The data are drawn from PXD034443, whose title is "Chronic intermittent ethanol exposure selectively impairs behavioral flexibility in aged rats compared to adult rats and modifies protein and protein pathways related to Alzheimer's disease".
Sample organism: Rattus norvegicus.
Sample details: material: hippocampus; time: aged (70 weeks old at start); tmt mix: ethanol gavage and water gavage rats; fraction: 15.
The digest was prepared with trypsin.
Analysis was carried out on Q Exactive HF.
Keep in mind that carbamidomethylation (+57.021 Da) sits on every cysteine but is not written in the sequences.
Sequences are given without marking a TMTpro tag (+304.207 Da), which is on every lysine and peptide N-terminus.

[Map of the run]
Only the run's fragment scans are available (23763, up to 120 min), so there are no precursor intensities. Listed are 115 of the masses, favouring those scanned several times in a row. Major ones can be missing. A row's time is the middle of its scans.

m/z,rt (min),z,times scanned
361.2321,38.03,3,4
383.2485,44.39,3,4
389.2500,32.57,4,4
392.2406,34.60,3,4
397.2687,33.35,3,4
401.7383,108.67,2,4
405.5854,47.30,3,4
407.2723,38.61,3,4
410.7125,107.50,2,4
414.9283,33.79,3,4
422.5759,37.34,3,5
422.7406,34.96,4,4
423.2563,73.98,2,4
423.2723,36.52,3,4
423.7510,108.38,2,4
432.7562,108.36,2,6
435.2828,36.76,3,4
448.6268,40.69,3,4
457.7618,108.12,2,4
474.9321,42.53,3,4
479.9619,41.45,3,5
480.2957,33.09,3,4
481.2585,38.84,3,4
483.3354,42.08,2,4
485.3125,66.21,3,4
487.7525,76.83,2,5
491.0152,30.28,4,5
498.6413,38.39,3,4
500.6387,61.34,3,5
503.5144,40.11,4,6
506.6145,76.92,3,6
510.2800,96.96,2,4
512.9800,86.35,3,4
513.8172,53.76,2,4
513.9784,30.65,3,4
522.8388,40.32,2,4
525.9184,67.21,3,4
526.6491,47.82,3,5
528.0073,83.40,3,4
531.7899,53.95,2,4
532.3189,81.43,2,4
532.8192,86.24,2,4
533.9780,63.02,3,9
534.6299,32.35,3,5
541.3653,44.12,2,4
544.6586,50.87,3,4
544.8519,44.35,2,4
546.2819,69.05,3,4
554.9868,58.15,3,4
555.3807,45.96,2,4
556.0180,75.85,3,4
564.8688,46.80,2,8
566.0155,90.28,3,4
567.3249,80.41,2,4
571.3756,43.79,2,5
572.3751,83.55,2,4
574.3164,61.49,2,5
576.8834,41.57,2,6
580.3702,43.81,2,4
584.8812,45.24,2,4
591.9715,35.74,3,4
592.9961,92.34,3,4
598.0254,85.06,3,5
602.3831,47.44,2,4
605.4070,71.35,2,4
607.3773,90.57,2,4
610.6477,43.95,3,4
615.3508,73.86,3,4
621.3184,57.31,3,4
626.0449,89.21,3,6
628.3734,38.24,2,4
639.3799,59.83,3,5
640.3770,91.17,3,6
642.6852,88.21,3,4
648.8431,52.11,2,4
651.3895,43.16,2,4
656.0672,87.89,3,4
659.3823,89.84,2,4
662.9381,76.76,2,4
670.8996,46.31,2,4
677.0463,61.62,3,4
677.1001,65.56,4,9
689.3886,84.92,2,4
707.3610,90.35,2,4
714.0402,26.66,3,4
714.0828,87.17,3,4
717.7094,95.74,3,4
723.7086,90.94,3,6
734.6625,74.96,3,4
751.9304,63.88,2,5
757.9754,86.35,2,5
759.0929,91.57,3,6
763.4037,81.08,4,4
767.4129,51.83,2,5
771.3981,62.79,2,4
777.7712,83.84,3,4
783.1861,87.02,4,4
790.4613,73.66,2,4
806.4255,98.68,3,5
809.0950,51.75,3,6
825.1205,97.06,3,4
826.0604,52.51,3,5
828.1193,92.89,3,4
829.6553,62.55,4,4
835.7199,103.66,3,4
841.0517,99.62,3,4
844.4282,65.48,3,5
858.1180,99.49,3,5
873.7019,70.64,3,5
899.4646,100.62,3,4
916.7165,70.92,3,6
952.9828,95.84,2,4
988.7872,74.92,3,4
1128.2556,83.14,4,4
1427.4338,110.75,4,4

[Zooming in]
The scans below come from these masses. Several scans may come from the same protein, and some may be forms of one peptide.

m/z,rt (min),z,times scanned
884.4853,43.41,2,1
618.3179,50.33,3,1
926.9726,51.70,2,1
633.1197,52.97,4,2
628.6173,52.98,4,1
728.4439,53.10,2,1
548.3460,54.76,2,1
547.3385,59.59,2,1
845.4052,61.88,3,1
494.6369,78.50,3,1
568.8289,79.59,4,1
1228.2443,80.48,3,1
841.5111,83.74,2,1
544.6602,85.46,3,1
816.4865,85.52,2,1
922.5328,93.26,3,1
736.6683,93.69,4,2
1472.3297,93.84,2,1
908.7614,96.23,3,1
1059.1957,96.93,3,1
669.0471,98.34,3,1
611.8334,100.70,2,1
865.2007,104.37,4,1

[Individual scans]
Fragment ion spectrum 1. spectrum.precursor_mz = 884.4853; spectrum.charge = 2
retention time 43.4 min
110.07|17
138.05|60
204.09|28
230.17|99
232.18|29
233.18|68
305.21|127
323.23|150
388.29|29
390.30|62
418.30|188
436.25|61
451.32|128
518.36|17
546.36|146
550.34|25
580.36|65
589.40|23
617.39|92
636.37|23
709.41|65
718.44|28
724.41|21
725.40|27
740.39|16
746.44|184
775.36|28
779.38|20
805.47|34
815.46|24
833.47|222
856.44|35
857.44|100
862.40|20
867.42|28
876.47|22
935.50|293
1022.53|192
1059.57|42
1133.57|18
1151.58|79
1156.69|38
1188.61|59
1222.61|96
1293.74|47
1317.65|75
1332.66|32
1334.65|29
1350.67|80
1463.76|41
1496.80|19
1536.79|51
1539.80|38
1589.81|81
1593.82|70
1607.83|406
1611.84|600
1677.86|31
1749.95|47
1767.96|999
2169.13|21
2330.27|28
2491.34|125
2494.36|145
Shortlist:
1) LQAESPEEEK - high
From: Kinesin-like protein KIF21B (Kif21b, F1M5N7)
Fragment assignments: 1767.96 = prec; 935.50 = y5; 833.47 = b5; 1022.53 = y6; 418.30 = b1; 746.44 = b4; 546.36 = b2; 451.32 = y1; 305.21 = cleaved tag; 1222.61 = y8; 617.39 = b3; 1350.67 = y9; 1151.58 = y7; 1317.65 = b9; 709.41 = y3; 580.36 = y2; 390.30 = a1; 1188.61 = b8; 1059.57 = b7; 805.47 = a5; 1332.66 = y9-H2O; 718.44 = a4; 815.46 = b5-H2O; 589.40 = a3; 1133.57 = y7-H2O; 518.36 = a2

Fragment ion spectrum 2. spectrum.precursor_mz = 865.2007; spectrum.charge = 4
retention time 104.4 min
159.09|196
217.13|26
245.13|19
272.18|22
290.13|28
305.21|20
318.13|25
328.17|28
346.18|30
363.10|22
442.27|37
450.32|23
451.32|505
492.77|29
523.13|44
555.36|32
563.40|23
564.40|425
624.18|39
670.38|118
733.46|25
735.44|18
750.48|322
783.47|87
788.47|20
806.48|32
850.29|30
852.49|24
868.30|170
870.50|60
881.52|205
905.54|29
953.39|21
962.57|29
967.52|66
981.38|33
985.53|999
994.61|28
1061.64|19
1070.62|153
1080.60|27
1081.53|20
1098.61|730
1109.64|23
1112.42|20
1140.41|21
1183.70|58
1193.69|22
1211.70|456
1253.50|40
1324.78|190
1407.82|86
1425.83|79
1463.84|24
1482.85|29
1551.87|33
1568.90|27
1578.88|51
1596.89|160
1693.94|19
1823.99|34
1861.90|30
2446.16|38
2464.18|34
Shortlist:
1) HLDLSDLILTGNPFTCSCDIMWLK - high
From: BDNF/NT-3 growth factors receptor (Ntrk2, Q63604)
Fragment assignments: 985.53 = b6; 1098.61 = b7; 451.32 = y1; 1211.70 = b8; 564.40 = y2; 750.48 = y3; 881.52 = y4; 159.09 = W immonium; 1324.78 = b9; 1596.89 = b12; 1070.62 = a7; 670.38 = b3; 783.47 = b4; 1407.82 = b10-H2O; 1425.83 = b10; 967.52 = b6-H2O; 870.50 = b5; 1183.70 = a8; 1578.88 = b12-H2O; 523.13 = internal-CSCD; 2446.16 = b19-H2O; 442.27 = b1; 2464.18 = b19; 1823.99 = b14-NH3; 555.36 = b2; 346.18 = internal-PFT; 1861.90 = y12; 1482.85 = b11; 994.61 = y5; 328.17 = internal-PFT-H2O; 290.13 = internal-MW-CO; 1080.60 = b7-H2O; 1568.90 = a12; 217.13 = internal-PF-CO; 733.46 = y3-NH3; 318.13 = internal-MW; 852.49 = b5-H2O; 1109.64 = y6; 363.10 = internal-SCD; 1193.69 = b8-H2O; 305.21 = cleaved tag; 1693.94 = b13; 245.13 = internal-PF
Probably mixed in: MVVTAVGVNSQTGIIFTLLGAGGEEEEK/4 at m/z 865.22, with 735.44 = b4; 806.48 = b5; 905.54 = b6; 962.57 = b7; 1061.64 = b8; 1081.53 = y7

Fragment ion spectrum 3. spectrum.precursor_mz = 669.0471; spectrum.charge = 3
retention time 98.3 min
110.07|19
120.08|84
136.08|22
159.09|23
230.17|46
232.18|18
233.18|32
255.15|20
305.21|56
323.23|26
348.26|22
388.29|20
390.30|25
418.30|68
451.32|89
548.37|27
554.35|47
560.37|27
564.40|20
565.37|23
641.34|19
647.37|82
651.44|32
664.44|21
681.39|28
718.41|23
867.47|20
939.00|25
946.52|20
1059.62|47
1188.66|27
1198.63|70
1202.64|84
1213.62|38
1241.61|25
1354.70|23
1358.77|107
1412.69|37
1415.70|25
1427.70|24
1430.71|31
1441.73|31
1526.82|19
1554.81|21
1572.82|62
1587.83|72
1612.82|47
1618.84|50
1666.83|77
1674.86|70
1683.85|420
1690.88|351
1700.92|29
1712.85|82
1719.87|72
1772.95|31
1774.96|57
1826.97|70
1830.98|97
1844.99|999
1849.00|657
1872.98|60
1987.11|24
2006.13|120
Shortlist: not identified

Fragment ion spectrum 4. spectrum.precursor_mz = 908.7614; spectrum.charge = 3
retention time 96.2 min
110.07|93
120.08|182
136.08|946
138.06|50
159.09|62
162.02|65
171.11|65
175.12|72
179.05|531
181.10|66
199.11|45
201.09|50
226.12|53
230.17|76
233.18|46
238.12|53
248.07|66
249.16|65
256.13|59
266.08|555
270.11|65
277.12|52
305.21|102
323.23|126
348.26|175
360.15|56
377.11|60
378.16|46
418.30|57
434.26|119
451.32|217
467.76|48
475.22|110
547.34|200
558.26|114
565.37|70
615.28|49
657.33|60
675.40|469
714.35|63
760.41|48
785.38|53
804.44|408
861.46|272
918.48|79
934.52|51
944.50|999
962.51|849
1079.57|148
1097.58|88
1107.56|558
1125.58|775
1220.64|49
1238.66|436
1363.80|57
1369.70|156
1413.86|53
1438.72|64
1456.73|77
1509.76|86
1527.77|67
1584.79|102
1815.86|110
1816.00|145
Shortlist:
1) ELQEGTYIMSAGPTFETVAESC - high
From: Purine nucleoside phosphorylase (Pnp, P85973)
Fragment assignments: 944.50 = b6-H2O; 136.08 = Y immonium; 962.51 = b6; 1125.58 = b7; 1107.56 = b7-H2O; 266.08 = y2; 179.05 = y1; 675.40 = b3; 1238.66 = b8; 804.44 = b4; 861.46 = b5; 547.34 = b2; 120.08 = F immonium; 1369.70 = b9; 434.26 = b1; 475.22 = internal-PTFE; 305.21 = cleaved tag; 1584.79 = b12; 1097.58 = a7; 1509.76 = b11-H2O; 1456.73 = b10; 1527.77 = b11; 181.10 = internal-PT-H2O; 248.07 = y2-H2O; 171.11 = internal-VA; 1438.72 = b10-H2O; 377.11 = y3-H2O; 256.13 = internal-GPT; 226.12 = internal-AGP; 238.12 = internal-GPT-H2O; 277.12 = internal-FE; 934.52 = a6; 201.09 = internal-AE; 1220.64 = b8-H2O; 199.11 = internal-PT

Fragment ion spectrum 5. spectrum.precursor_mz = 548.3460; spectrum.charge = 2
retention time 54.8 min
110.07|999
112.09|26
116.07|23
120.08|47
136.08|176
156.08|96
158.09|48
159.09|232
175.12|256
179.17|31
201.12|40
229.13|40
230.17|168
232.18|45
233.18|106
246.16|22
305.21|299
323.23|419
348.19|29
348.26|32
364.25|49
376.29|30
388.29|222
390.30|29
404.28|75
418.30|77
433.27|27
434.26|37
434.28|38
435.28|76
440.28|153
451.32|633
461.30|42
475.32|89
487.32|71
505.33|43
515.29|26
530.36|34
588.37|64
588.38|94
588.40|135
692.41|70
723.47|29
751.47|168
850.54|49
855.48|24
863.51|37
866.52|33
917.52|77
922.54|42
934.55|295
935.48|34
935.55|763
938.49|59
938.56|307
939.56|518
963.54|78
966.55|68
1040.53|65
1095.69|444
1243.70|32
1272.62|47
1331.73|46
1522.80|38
Shortlist:
1) VALYVAR - fairly high
From: Acetoacetyl-CoA synthetase (Aacs, Q9JMI1)
Fragment assignments: 1095.69 = prec; 305.21 = cleaved tag; 175.12 = y1; 136.08 = Y immonium; 751.47 = b4; 588.40 = b3; 475.32 = b2; 404.28 = b1; 692.41 = y6; 850.54 = b5; 158.09 = y1-NH3; 229.13 = y2-NH3; 376.29 = a1; 723.47 = a4; 112.09 = R-NH3 immonium; 246.16 = y2

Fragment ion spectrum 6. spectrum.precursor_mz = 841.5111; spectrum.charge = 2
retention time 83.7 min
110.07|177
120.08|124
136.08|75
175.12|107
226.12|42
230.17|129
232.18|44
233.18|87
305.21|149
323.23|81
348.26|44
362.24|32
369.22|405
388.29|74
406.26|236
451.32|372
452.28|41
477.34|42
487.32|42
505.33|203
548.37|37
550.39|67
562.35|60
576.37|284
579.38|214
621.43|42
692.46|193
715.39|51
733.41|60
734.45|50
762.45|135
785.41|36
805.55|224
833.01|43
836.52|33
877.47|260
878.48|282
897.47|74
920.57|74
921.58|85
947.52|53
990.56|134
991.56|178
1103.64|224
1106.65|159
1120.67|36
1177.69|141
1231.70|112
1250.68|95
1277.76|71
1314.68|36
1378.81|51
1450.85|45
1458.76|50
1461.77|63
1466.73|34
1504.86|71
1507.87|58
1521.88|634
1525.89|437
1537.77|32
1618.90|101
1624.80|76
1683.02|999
Shortlist:
1) TVAWDLLQK - high
From: ubiquitinyl hydrolase 1 (Usp31, D3ZU27)
Fragment assignments: 451.32 = y1; 576.37 = b3; 878.48 = b5 13C; 877.47 = b5; 406.26 = b1; 805.55 = y4; 1103.64 = b7; 579.38 = y2; 505.33 = b2; 692.46 = y3; 1106.65 = y6; 305.21 = cleaved tag; 1177.69 = y7; 762.45 = b4; 990.56 = b6; 1231.70 = b8; 921.58 = y5 13C; 920.57 = y5; 562.35 = y2-NH3; 734.45 = a4; 487.32 = b2-H2O; 477.34 = a2; 548.37 = a3

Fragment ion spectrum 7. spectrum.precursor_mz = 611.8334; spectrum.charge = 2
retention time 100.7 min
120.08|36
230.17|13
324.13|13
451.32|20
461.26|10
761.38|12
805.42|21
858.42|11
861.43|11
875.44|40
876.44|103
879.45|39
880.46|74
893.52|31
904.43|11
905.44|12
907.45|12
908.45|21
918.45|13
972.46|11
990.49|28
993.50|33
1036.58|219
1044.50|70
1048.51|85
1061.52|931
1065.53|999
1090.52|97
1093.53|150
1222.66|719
Shortlist: unidentified

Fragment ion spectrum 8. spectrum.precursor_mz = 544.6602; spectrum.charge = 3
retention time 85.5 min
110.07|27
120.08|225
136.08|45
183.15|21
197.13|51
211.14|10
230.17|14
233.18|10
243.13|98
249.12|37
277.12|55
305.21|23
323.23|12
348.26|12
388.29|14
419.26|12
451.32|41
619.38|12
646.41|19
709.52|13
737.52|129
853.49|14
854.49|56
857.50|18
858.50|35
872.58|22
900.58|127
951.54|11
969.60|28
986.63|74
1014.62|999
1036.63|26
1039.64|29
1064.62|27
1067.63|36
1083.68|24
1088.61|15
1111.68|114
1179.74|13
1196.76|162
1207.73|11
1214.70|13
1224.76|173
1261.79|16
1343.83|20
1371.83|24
Shortlist:
1) KYNPLFEL - high
From: Bridge-like lipid transfer protein family member 3A (Bltp3a, A0A8I5ZTR4)
Fragment assignments: 1014.62 = b3; 120.08 = F immonium; 1224.76 = b5; 1196.76 = a5; 737.52 = b1; 900.58 = b2; 1111.68 = b4; 243.13 = y2-H2O; 986.63 = a3; 277.12 = internal-FE; 136.08 = Y immonium; 249.12 = internal-FE-CO; 1083.68 = a4; 1371.83 = b6; 305.21 = cleaved tag; 872.58 = a2; 183.15 = internal-PL-CO; 1343.83 = a6; 709.52 = a1; 1207.73 = b5-NH3; 211.14 = internal-PL

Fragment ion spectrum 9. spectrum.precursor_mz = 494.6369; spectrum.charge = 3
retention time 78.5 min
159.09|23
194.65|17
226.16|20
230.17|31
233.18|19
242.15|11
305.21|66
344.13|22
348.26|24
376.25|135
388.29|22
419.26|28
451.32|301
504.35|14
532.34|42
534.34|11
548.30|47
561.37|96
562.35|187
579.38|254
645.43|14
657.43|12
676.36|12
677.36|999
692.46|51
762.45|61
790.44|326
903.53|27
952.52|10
Against scan 6, the neutral mass is about 200.12 Da lighter. Recurring here: that scan's y1, y2 and y3. Moved by the same mass: that scan's b3 to 376.25 (b1 here), b5 to 677.36 (b3 here), b6 to 790.44 (b4 here), b7 to 903.53 (b5 here).
Shortlist:
1) AWDLLQK - high
From: ubiquitinyl hydrolase 1 (Usp31, D3ZU27)
Fragment assignments: 677.36 = b3; 790.44 = b4; 451.32 = y1; 579.38 = y2; 562.35 = y2-NH3; 376.25 = b1; 561.37 = y2-H2O; 305.21 = cleaved tag; 762.45 = a4; 692.46 = y3; 903.53 = b5; 348.26 = a1; 159.09 = W immonium; 226.16 = y1²⁺; 242.15 = internal-LQ; 534.34 = a2

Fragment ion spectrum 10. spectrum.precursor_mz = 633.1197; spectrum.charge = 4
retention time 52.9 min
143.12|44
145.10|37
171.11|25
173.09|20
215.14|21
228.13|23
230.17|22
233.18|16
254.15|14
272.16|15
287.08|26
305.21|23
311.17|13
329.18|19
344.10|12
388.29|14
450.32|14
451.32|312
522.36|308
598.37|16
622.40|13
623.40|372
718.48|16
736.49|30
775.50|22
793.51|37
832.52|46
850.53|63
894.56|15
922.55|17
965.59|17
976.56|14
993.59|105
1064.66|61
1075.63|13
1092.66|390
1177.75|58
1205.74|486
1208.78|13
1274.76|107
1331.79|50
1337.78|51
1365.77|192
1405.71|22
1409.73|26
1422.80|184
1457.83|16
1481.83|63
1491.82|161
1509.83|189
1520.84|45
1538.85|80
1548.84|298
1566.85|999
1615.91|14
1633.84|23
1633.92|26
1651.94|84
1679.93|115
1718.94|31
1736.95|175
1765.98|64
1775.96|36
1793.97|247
Shortlist:
1) HRPQVAVICGSGLGGLTAK - high
From: Purine nucleoside phosphorylase (Pnp, P85973)
Fragment assignments: 1566.85 = b12; 1205.74 = b8; 1092.66 = b7; 623.40 = y3; 451.32 = y1; 522.36 = y2; 1548.84 = b12-H2O; 1793.97 = b15; 1365.77 = b9; 1509.83 = b11; 1422.80 = b10; 1736.95 = b14; 1491.82 = b11-H2O; 1679.93 = b13; 993.59 = b6; 1651.94 = a13; 1538.85 = a12; 1765.98 = a15; 1481.83 = a11; 850.53 = y6; 1064.66 = a7; 1177.75 = a8; 1337.78 = a9; 832.52 = y6-H2O; 143.12 = internal-VA-CO; 793.51 = y5; 145.10 = internal-TA-CO; 1775.96 = b15-H2O; 1718.94 = b14-H2O; 736.49 = y4; 171.11 = internal-VA; 305.21 = cleaved tag; 228.13 = internal-QV; 775.50 = y5-H2O; 215.14 = internal-LT; 173.09 = internal-TA; 329.18 = internal-GGLT; 965.59 = a6; 922.55 = b5; 598.37 = b2; 718.48 = y4-H2O; 894.56 = a5; 272.16 = internal-GLT; 976.56 = b6-NH3; 254.15 = internal-GLT-H2O; 1075.63 = b7-NH3

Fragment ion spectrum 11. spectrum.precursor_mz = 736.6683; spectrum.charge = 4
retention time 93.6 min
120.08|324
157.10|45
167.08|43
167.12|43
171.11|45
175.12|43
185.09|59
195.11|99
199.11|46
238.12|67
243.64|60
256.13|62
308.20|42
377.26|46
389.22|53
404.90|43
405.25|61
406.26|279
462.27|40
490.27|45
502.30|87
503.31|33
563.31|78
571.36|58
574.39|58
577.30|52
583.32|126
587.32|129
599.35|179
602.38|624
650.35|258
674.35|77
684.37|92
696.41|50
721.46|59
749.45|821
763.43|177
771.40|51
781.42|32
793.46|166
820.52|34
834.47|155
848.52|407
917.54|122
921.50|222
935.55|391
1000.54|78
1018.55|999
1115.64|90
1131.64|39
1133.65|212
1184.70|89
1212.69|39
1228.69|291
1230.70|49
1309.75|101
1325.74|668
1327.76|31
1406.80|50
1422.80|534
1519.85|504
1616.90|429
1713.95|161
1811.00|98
Shortlist:
1) TPVFVSPTPPPPPPPLPSALSTSSLR - high
From: Actin-binding protein WASF1 (Wasf1, Q5BJU7)
Fragment assignments: 1018.55 = y10; 749.45 = b4; 1325.74 = y13; 602.38 = b3; 1422.80 = y14; 1519.85 = y15; 1616.90 = y16; 848.52 = b5; 935.55 = b6; 120.08 = F immonium; 1228.69 = y12; 406.26 = b1; 650.35 = y6; 921.50 = y9; 1133.65 = b8; 599.35 = internal-PPPPPL; 763.43 = y7; 1713.95 = y17; 834.47 = y8; 587.32 = internal-PTPPPP; 583.32 = internal-PPPPPP; 917.54 = b6-H2O; 1309.75 = b10-H2O; 195.11 = internal-PP; 1811.00 = y18; 1115.64 = b8-H2O; 502.30 = internal-PPPPL; 563.31 = y5; 1000.54 = y10-H2O; 238.12 = internal-PSA-H2O; 256.13 = internal-PSA; 405.25 = internal-PPPL; 721.46 = a4; 185.09 = internal-SP; 574.39 = a3; 389.22 = internal-PPPP; 1406.80 = b11-H2O; 1230.70 = b9; 199.11 = internal-PT; 157.10 = internal-SP-CO; 171.11 = internal-PT-CO; 490.27 = internal-PTPPP; 167.12 = internal-PP-CO; 175.12 = y1; 167.08 = internal-SP-H2O; 308.20 = internal-PPL; 462.27 = y4; 1131.64 = y11; 1212.69 = b9-H2O; 820.52 = a5; 503.31 = b2; 1327.76 = b10

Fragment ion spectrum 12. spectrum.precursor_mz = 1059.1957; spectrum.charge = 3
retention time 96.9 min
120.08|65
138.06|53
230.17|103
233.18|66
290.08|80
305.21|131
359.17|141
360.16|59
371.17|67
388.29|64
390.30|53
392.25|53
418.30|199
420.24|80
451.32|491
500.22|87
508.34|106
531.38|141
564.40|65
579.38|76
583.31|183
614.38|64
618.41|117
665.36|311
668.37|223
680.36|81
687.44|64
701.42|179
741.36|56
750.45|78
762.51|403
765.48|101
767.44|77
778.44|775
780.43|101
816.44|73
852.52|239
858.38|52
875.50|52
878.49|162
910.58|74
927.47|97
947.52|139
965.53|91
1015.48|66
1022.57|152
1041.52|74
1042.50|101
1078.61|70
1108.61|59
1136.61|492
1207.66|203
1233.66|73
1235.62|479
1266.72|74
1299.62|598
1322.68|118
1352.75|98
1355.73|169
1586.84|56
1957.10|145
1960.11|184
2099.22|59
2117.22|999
Shortlist:
1) SLCIPFNPLCELQPGAM(ox)CVCGK - high
From: Bifunctional glutamate/proline--tRNA ligase (Eprs1, A0A8I6GJ92)
Fragment assignments: 778.44 = b4; 1299.62 = y9; 1136.61 = b7; 451.32 = y1; 1235.62 = y9-CH4SO; 665.36 = b3; 668.37 = y3; 1022.57 = b6; 359.17 = internal-PFN; 305.21 = cleaved tag; 508.34 = y2; 927.47 = y5; 500.22 = internal-PLCE; 750.45 = a4; 767.44 = y4; 1233.66 = b8; 371.17 = internal-CIP; 120.08 = F immonium; 1108.61 = a7; 741.36 = internal-PLCELQ; 392.25 = b1; 875.50 = b5

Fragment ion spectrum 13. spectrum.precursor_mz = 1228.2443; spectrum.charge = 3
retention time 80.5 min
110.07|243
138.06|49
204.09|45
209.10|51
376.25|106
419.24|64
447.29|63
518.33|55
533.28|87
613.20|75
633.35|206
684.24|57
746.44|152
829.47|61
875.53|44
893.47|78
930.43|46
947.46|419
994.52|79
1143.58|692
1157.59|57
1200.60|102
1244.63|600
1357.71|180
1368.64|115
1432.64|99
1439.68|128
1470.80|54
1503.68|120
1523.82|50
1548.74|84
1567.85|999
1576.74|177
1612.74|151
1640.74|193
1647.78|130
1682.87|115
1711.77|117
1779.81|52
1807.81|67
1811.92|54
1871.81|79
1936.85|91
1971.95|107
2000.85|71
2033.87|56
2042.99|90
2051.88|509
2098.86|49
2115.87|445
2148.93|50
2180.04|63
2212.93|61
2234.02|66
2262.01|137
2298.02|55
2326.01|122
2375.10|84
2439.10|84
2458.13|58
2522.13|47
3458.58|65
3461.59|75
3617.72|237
Shortlist:
1) AAADLM(ox)TYCDAHACEDPLITPVPTSENPFR - high
From: Guanine nucleotide-binding protein subunit gamma (Gng3, A6HZV1)
Fragment assignments: 1567.85 = y14; 1143.58 = y10; 1244.63 = y11; 2051.88 = b16-CH4SO; 2115.87 = b16; 947.46 = y8; 110.07 = H immonium; 633.35 = b4; 1640.74 = b12; 1357.71 = y12; 1576.74 = b12-CH4SO; 746.44 = b5; 1612.74 = a12; 2262.01 = b18-CH4SO; 1647.78 = b13-CH4SO; 1439.68 = b11-CH4SO; 2326.01 = b18; 1503.68 = b11; 1711.77 = b13; 1368.64 = b22²⁺; 1682.87 = y15; 1971.95 = y17; 376.25 = b1; 1432.64 = b10; 1936.85 = b15-CH4SO; 2042.99 = y18; 533.28 = y4; 2439.10 = b19; 2375.10 = b19-CH4SO; 1871.81 = b14; 994.52 = b7; 893.47 = b6; 2000.85 = b15; 1807.81 = b14-CH4SO; 419.24 = y3; 2180.04 = y19; 447.29 = b2; 2212.93 = b17; 829.47 = b6-CH4SO; 1157.59 = b8; 518.33 = b3; 2298.02 = a18; 1470.80 = y13; 1811.92 = y16; 209.10 = internal-AH; 2148.93 = b17-CH4SO; 2522.13 = b20-H2O; 930.43 = y8-NH3

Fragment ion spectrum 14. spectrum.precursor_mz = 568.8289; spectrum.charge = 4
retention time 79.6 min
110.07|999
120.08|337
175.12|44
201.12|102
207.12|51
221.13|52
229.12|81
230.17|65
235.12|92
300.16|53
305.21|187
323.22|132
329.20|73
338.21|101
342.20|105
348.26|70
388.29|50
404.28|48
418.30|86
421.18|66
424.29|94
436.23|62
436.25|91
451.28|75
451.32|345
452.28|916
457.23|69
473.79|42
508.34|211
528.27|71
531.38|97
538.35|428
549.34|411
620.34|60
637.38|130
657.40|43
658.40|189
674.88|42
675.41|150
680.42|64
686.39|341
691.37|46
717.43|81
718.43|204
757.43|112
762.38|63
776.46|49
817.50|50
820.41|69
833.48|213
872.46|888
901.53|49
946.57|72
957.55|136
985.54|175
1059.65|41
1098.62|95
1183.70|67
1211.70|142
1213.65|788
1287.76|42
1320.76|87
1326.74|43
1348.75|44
Shortlist:
1) FPHADILDILGTHSK - high
From: UDP-glucose glycoprotein glucosyltransferase 2 (ENSRNOG00000063112, A0A8I6AAP2)
Fragment assignments: 110.07 = H immonium; 452.28 = b1; 872.46 = b5; 1213.65 = b8; 538.35 = y2; 549.34 = b2; 451.32 = y1; 686.39 = b3; 120.08 = F immonium; 833.48 = y5; 658.40 = a3; 305.21 = cleaved tag; 985.54 = b6; 675.41 = y3; 957.55 = a6; 757.43 = b4; 342.20 = internal-DIL; 201.12 = internal-DI-CO; 338.21 = y3²⁺; 1098.62 = b7; 424.29 = a1; 235.12 = internal-PH; 229.12 = internal-DI; 329.20 = y3-H2O²⁺; 946.57 = y6; 457.23 = internal-DILD; 421.18 = internal-PHAD; 300.16 = internal-ADI; 207.12 = internal-PH-CO; 776.46 = y4; 1326.74 = b9; 657.40 = y3-H2O; 1287.76 = y9; 473.79 = y6²⁺; 1059.65 = y7

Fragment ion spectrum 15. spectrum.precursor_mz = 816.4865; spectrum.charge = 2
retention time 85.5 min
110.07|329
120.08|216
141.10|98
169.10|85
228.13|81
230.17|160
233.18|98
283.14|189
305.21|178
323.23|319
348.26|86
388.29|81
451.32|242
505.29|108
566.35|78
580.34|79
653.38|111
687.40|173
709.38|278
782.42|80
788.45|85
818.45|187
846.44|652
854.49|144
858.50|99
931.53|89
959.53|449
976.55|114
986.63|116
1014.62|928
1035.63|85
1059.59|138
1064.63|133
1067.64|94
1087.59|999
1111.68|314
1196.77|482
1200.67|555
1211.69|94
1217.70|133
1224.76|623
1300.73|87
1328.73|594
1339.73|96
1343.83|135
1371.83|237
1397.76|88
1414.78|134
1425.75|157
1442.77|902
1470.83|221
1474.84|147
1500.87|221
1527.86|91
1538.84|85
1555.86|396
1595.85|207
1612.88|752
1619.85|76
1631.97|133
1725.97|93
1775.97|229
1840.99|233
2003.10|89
Same neutral mass as scan 8, in a different charge state and at about the same time. Shared peaks include that scan's b3, b4, b5 and b6.
Shortlist:
1) KYNPLFEL - fairly high
From: Bridge-like lipid transfer protein family member 3A (Bltp3a, A0A8I5ZTR4)
Fragment assignments: 1014.62 = b3; 1224.76 = b5; 1196.77 = a5; 1111.68 = b4; 1371.83 = b6; 1500.87 = b7; 120.08 = F immonium; 305.21 = cleaved tag; 1343.83 = a6; 1631.97 = prec; 986.63 = a3

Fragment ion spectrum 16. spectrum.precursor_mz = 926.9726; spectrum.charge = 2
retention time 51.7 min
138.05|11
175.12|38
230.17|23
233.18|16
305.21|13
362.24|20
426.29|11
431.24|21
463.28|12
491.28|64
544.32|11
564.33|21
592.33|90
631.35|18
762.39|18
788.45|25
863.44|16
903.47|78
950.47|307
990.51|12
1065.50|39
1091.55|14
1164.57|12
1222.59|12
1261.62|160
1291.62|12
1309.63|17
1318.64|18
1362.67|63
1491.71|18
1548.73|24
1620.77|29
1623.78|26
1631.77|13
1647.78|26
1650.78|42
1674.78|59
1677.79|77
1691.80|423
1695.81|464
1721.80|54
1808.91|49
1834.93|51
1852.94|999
Shortlist:
1) GETPVN(deam)STMSIGQAR - high
From: Guanine nucleotide-binding protein subunit gamma (Gng3, A6HZV1)
Fragment assignments: 1852.94 = prec; 950.47 = y9; 1261.62 = y12; 592.33 = b3; 903.47 = b6; 491.28 = b2; 1362.67 = y13; 1065.50 = y10; 175.12 = y1; 788.45 = b5; 564.33 = a3; 431.24 = y4; 362.24 = b1; 631.35 = y6; 1491.71 = y14; 762.39 = y7; 1309.63 = b10; 863.44 = y8; 1091.55 = b8; 305.21 = cleaved tag; 990.51 = b7; 1222.59 = b9; 463.28 = a2; 1291.62 = b10-H2O; 1164.57 = y11; 544.32 = y5

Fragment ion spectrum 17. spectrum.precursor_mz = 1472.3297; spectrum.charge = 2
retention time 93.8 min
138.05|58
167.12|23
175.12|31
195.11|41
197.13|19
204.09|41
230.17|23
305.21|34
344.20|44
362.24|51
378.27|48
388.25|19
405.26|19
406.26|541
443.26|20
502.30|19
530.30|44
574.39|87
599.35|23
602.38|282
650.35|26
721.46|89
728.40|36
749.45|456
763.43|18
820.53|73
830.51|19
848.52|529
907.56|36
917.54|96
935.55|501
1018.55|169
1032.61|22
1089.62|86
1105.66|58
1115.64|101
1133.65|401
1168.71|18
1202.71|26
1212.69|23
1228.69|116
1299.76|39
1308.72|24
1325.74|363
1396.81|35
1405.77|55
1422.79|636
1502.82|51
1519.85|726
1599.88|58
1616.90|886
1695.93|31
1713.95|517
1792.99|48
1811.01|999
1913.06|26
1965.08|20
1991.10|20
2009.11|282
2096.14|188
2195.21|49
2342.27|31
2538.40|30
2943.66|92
The same neutral mass as scan 11, in a different charge state and at about the same time. Shared peaks include scan 11's y10, y12, y13, y14, y15, y16, y17 and y18.
Shortlist:
1) TPVFVSPTPPPPPPPLPSALSTSSLR - high
From: Actin-binding protein WASF1 (Wasf1, Q5BJU7)
Fragment assignments: 1811.01 = y18; 1616.90 = y16; 1519.85 = y15; 1422.79 = y14; 406.26 = b1; 848.52 = b5; 1713.95 = y17; 935.55 = b6; 749.45 = b4; 1133.65 = b8; 1325.74 = y13; 602.38 = b3; 2009.11 = y20; 2096.14 = y21; 1018.55 = y10; 1228.69 = y12; 1115.64 = b8-H2O; 917.54 = b6-H2O; 2943.66 = prec; 721.46 = a4; 574.39 = a3; 820.53 = a5; 1599.88 = y16-NH3; 1105.66 = a8; 1405.77 = y14-NH3; 1502.82 = y15-NH3; 2195.21 = y22; 1792.99 = y18-H2O; 378.27 = a1; 344.20 = internal-PVF; 530.30 = internal-PVFVS; 195.11 = internal-PP; 907.56 = a6; 305.21 = cleaved tag; 175.12 = y1; 2342.27 = y23; 1695.93 = y17-H2O; 2538.40 = y25; 650.35 = y6; 1308.72 = y13-NH3; 1212.69 = b9-H2O; 167.12 = internal-PP-CO; 599.35 = internal-PPPPPL; 1032.61 = b7; 443.26 = internal-PVFV; 1991.10 = y20-H2O; 197.13 = internal-PV; 830.51 = b5-H2O; 502.30 = internal-PPPPL; 763.43 = y7

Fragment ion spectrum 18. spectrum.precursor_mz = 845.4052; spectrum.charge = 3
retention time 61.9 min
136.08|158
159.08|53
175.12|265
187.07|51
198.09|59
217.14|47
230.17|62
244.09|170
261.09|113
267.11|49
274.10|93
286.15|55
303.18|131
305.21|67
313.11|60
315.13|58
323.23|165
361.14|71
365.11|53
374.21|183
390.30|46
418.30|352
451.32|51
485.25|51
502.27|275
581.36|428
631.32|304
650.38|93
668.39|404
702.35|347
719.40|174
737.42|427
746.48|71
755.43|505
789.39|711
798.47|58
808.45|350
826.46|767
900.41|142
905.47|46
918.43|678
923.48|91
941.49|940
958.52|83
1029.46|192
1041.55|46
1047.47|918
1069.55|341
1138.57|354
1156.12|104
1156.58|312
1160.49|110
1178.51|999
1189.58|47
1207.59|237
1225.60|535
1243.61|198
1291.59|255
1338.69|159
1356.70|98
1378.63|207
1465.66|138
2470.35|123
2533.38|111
Shortlist:
1) LYSSADQSSLMEESAEQAQR - high
From: Dynamin-2 (Dnm2, P39052)
Fragment assignments: 1178.51 = y10; 941.49 = b6; 1047.47 = y9; 826.46 = b5; 789.39 = y7; 918.43 = y8; 1225.60 = b9-H2O; 755.43 = b4; 581.36 = b2; 737.42 = b4-H2O; 668.39 = b3; 1138.57 = b8-H2O; 418.30 = b1; 808.45 = b5-H2O; 702.35 = y6; 1069.55 = b7; 1156.58 = b8; 631.32 = y5; 502.27 = y4; 175.12 = y1; 1291.59 = y11; 1378.63 = y12; 1243.61 = b9; 1029.46 = y9-H2O; 374.21 = y3; 244.09 = internal-DQ; 1338.69 = b10-H2O; 136.08 = Y immonium; 900.41 = y8-H2O; 1465.66 = y13; 303.18 = y2; 261.09 = internal-ME; 1160.49 = y10-H2O; 1356.70 = b10; 274.10 = internal-SAD; 650.38 = b3-H2O; 923.48 = b6-H2O; 361.14 = internal-SSAD; 305.21 = cleaved tag; 798.47 = a5; 315.13 = internal-ADQ; 286.15 = y2-NH3; 159.08 = internal-SA; 485.25 = y4-NH3; 187.07 = internal-AD; 390.30 = a1; 1041.55 = a7

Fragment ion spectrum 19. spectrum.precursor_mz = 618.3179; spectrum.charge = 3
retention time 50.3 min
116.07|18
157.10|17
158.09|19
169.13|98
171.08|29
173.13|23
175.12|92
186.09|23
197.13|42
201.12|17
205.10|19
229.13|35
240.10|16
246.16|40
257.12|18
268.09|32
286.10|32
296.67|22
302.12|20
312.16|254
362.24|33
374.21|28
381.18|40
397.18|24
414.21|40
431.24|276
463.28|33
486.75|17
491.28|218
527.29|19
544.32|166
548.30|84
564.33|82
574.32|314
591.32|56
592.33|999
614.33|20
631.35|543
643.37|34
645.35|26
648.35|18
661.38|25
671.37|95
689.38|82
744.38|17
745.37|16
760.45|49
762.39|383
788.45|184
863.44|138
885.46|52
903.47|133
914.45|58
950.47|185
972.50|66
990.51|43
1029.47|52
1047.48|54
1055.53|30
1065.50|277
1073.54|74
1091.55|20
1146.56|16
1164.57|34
Same neutral mass as scan 16, at another charge. Shared peaks include scan 16's y4, y5, y6, y7, y8, y9, y10 and y11.
Shortlist:
1) GETPVN(deam)STMSIGQAR - high
From: Guanine nucleotide-binding protein subunit gamma (Gng3, A6HZV1)
Fragment assignments: 592.33 = b3; 631.35 = y6; 762.39 = y7; 574.32 = b3-H2O; 1065.50 = y10; 431.24 = y4; 312.16 = internal-PVN(deam); 491.28 = b2; 950.47 = y9; 788.45 = b5; 544.32 = y5; 863.44 = y8; 903.47 = b6; 169.13 = internal-PV-CO; 671.37 = b4-H2O; 175.12 = y1; 564.33 = a3; 689.38 = b4; 1073.54 = b8-H2O; 972.50 = b7-H2O; 1047.48 = y10-H2O; 885.46 = b6-H2O; 760.45 = a5; 990.51 = b7; 197.13 = internal-PV; 246.16 = y2; 414.21 = y4-NH3; 229.13 = y2-NH3; 1164.57 = y11; 362.24 = b1; 463.28 = a2; 374.21 = y3; 661.38 = a4; 173.13 = internal-SI-CO; 186.09 = internal-GQ; 614.33 = y6-NH3; 1091.55 = b8; 158.09 = y1-NH3; 527.29 = y5-NH3; 257.12 = internal-GQA; 744.38 = y7-H2O; 201.12 = internal-SI; 1146.56 = y11-H2O; 745.37 = y7-NH3

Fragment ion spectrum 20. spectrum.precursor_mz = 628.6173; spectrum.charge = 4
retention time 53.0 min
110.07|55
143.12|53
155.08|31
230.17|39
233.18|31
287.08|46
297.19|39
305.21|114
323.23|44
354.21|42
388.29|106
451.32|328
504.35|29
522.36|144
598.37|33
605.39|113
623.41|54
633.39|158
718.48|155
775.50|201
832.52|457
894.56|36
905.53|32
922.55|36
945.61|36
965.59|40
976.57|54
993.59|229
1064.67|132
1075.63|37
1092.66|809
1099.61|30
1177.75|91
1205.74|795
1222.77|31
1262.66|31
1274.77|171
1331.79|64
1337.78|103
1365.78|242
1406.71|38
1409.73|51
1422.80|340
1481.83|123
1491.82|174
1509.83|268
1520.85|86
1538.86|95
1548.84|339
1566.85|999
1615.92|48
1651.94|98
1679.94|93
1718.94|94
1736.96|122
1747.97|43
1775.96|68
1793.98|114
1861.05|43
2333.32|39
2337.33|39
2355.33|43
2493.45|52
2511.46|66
Against scan 10, the neutral mass is about 18.01 Da lighter. The peaks in common include that scan's b10, b11, b12, b13, b14, b15, y1 and y2. Moved by the same mass: scan 10's y3 to 605.39, y4 to 718.48, y5 to 775.50, y6 to 832.52.
Shortlist:
1) HRPQVAVICGSGLGGLT(-h2o)AK - medium
From: Purine nucleoside phosphorylase (Pnp, P85973), if the peptide is right
Fragment assignments: 1566.85 = b12; 1092.66 = b7; 1205.74 = b8; 832.52 = y6; 1422.80 = b10; 1548.84 = b12-H2O; 451.32 = y1; 1509.83 = b11; 1365.78 = b9; 993.59 = b6; 775.50 = y5; 1491.82 = b11-H2O; 718.48 = y4; 522.36 = y2; 1064.67 = a7; 1481.83 = a11; 1736.96 = b14; 305.21 = cleaved tag; 1793.98 = b15; 605.39 = y3; 1337.78 = a9; 1651.94 = a13; 1538.86 = a12; 1718.94 = b14-H2O; 1679.94 = b13; 1177.75 = a8; 1775.96 = b15-H2O; 2511.46 = prec; 110.07 = H immonium; 976.57 = b6-NH3; 965.59 = a6; 1075.63 = b7-NH3; 894.56 = a5; 945.61 = y7; 922.55 = b5; 598.37 = b2; 905.53 = b5-NH3; 155.08 = internal-T(-h2o)A; 504.35 = y2-H2O

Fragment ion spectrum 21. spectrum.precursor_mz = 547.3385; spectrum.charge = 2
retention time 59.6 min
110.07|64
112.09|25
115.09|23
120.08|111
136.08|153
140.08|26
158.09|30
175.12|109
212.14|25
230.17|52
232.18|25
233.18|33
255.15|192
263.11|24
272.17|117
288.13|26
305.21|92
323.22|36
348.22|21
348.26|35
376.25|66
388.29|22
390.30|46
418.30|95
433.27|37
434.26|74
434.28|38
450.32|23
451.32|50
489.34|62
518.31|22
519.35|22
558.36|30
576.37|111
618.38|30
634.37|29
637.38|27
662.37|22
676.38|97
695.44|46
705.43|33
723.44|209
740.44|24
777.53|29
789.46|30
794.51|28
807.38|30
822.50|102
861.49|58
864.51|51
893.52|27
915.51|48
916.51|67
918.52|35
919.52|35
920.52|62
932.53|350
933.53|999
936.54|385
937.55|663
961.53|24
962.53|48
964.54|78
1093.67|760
Shortlist:
1) IGTFVPR - fairly high
From: Protein SERAC1 (Serac1, A0ABK0L0E4)
Fragment assignments: 1093.67 = prec; 723.44 = b4; 255.15 = y2-NH3; 272.17 = y2; 576.37 = b3; 120.08 = F immonium; 175.12 = y1; 822.50 = b5; 676.38 = y6; 418.30 = b1; 305.21 = cleaved tag; 695.44 = a4; 390.30 = a1; 705.43 = b4-H2O; 558.36 = b3-H2O; 158.09 = y1-NH3; 794.51 = a5; 112.09 = R-NH3 immonium; 518.31 = y4

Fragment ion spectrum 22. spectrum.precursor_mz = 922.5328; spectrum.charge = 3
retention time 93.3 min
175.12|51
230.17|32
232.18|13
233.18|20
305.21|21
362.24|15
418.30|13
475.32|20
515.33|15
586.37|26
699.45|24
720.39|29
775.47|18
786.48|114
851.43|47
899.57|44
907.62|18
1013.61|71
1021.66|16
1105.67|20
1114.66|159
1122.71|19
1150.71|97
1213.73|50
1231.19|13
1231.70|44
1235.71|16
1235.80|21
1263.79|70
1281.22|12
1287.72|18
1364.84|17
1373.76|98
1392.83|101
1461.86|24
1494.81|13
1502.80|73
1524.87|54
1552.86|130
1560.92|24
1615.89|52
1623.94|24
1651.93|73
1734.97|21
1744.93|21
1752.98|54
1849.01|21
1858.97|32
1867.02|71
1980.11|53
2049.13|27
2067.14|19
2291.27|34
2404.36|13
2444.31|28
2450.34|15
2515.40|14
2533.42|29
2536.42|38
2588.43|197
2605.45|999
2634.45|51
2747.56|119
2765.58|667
Shortlist:
1) GIKNELECVTNISLANIIR - high
From: Actin-binding protein WASF1 (Wasf1, Q5BJU7)
Fragment assignments: 2765.58 = prec; 1114.66 = y10; 1552.86 = b8; 786.48 = y7; 1392.83 = b7; 1373.76 = y12; 1150.71 = b5; 1651.93 = b9; 1502.80 = y13; 1867.02 = b11; 1013.61 = y9; 1263.79 = b6; 1752.98 = b10; 1524.87 = a8; 1980.11 = b12; 1615.89 = y14; 175.12 = y1; 1213.73 = y11; 899.57 = y8; 2291.27 = y17; 1858.97 = y16; 2049.13 = b13-H2O; 586.37 = y5; 699.45 = y6; 1623.94 = a9; 1849.01 = b11-H2O; 305.21 = cleaved tag; 1744.93 = y15; 1734.97 = b10-H2O; 1235.80 = a6; 475.32 = b2; 1122.71 = a5; 2067.14 = b13; 1287.72 = b18-NH3²⁺; 907.62 = b3; 1364.84 = a7; 1021.66 = b4; 515.33 = y4; 362.24 = b1; 1231.19 = b17-NH3²⁺; 2404.36 = y18

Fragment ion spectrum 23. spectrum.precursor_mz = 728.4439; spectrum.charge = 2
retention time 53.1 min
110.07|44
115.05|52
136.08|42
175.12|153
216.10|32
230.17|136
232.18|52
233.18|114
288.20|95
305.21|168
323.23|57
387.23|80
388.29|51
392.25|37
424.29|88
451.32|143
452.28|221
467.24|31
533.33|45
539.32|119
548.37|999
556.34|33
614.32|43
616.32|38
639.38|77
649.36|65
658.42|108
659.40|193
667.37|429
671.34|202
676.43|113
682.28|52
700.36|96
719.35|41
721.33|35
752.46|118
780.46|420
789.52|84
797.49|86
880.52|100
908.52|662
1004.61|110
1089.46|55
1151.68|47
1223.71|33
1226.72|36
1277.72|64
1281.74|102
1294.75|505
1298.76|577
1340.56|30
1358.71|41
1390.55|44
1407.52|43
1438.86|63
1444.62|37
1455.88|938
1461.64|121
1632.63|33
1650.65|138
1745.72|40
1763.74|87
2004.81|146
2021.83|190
Shortlist:
1) FSQIQPK - high
From: Acetoacetyl-CoA synthetase (Aacs, Q9JMI1)
Fragment assignments: 548.37 = y2; 1455.88 = prec; 908.52 = b5; 667.37 = b3; 780.46 = b4; 452.28 = b1; 659.40 = y3-NH3; 305.21 = cleaved tag; 451.32 = y1; 539.32 = b2; 752.46 = a4; 676.43 = y3; 1004.61 = y6; 658.42 = y3-H2O; 880.52 = a5; 424.29 = a1; 789.52 = y4; 639.38 = a3; 649.36 = b3-H2O; 216.10 = internal-SQ

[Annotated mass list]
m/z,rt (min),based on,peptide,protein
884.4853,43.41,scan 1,LQAESPEEEK,Kif21b
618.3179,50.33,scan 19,GETPVN(deam)STMSIGQAR,Gng3
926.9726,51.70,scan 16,GETPVN(deam)STMSIGQAR,Gng3
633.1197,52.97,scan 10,HRPQVAVICGSGLGGLTAK,Pnp
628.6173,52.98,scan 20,HRPQVAVICGSGLGGLT(-h2o)AK (uncertain),"Pnp, if the peptide is right"
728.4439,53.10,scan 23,FSQIQPK,Aacs
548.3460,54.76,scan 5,VALYVAR,Aacs
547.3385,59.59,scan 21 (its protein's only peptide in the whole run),IGTFVPR,Serac1 (rests on one peptide)
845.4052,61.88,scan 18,LYSSADQSSLMEESAEQAQR,Dnm2
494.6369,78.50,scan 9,AWDLLQK,Usp31
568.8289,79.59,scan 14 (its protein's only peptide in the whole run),FPHADILDILGTHSK,UDP-glucose glycoprotein glucosyltransferase 2 (A0A8I6AAP2) (rests on one peptide)
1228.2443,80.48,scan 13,AAADLM(ox)TYCDAHACEDPLITPVPTSENPFR,Gng3
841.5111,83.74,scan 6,TVAWDLLQK,Usp31
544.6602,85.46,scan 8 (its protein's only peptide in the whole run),KYNPLFEL,Bltp3a (rests on one peptide)
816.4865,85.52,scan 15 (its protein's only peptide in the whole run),KYNPLFEL,Bltp3a (rests on one peptide)
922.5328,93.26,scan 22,GIKNELECVTNISLANIIR,Wasf1
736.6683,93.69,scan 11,TPVFVSPTPPPPPPPLPSALSTSSLR,Wasf1
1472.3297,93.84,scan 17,TPVFVSPTPPPPPPPLPSALSTSSLR,Wasf1
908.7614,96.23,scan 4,ELQEGTYIMSAGPTFETVAESC,Pnp
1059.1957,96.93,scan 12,SLCIPFNPLCELQPGAM(ox)CVCGK,Eprs1
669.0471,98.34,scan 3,unassigned,-
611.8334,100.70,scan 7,unassigned,-
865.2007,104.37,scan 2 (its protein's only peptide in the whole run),HLDLSDLILTGNPFTCSCDIMWLK,Ntrk2 (rests on one peptide)

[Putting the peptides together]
- Scans 4 and 10: 2 peptides of Purine nucleoside phosphorylase (Pnp, P85973). These scans cover residues 23-41 and 186-207 of its 289 residues. Scan 20 may belong here too.
- Scans 5 and 23: 2 peptides of Acetoacetyl-CoA synthetase (Aacs, Q9JMI1). These scans cover residues 114-120 and 196-202 of its 672 residues.
- Scans 6 and 9: 2 peptides of ubiquitinyl hydrolase 1 (Usp31, D3ZU27). These scans cover residues 480-488 of its 1349 residues.
- Scans 11, 17 and 22: 2 peptides of Actin-binding protein WASF1 (Wasf1, Q5BJU7). These scans cover residues 21-39 and 316-341 of its 559 residues.
- Scans 13, 16 and 19: 2 peptides of Guanine nucleotide-binding protein subunit gamma (Gng3, A6HZV1). These scans cover residues 3-17 and 37-66 of its 75 residues.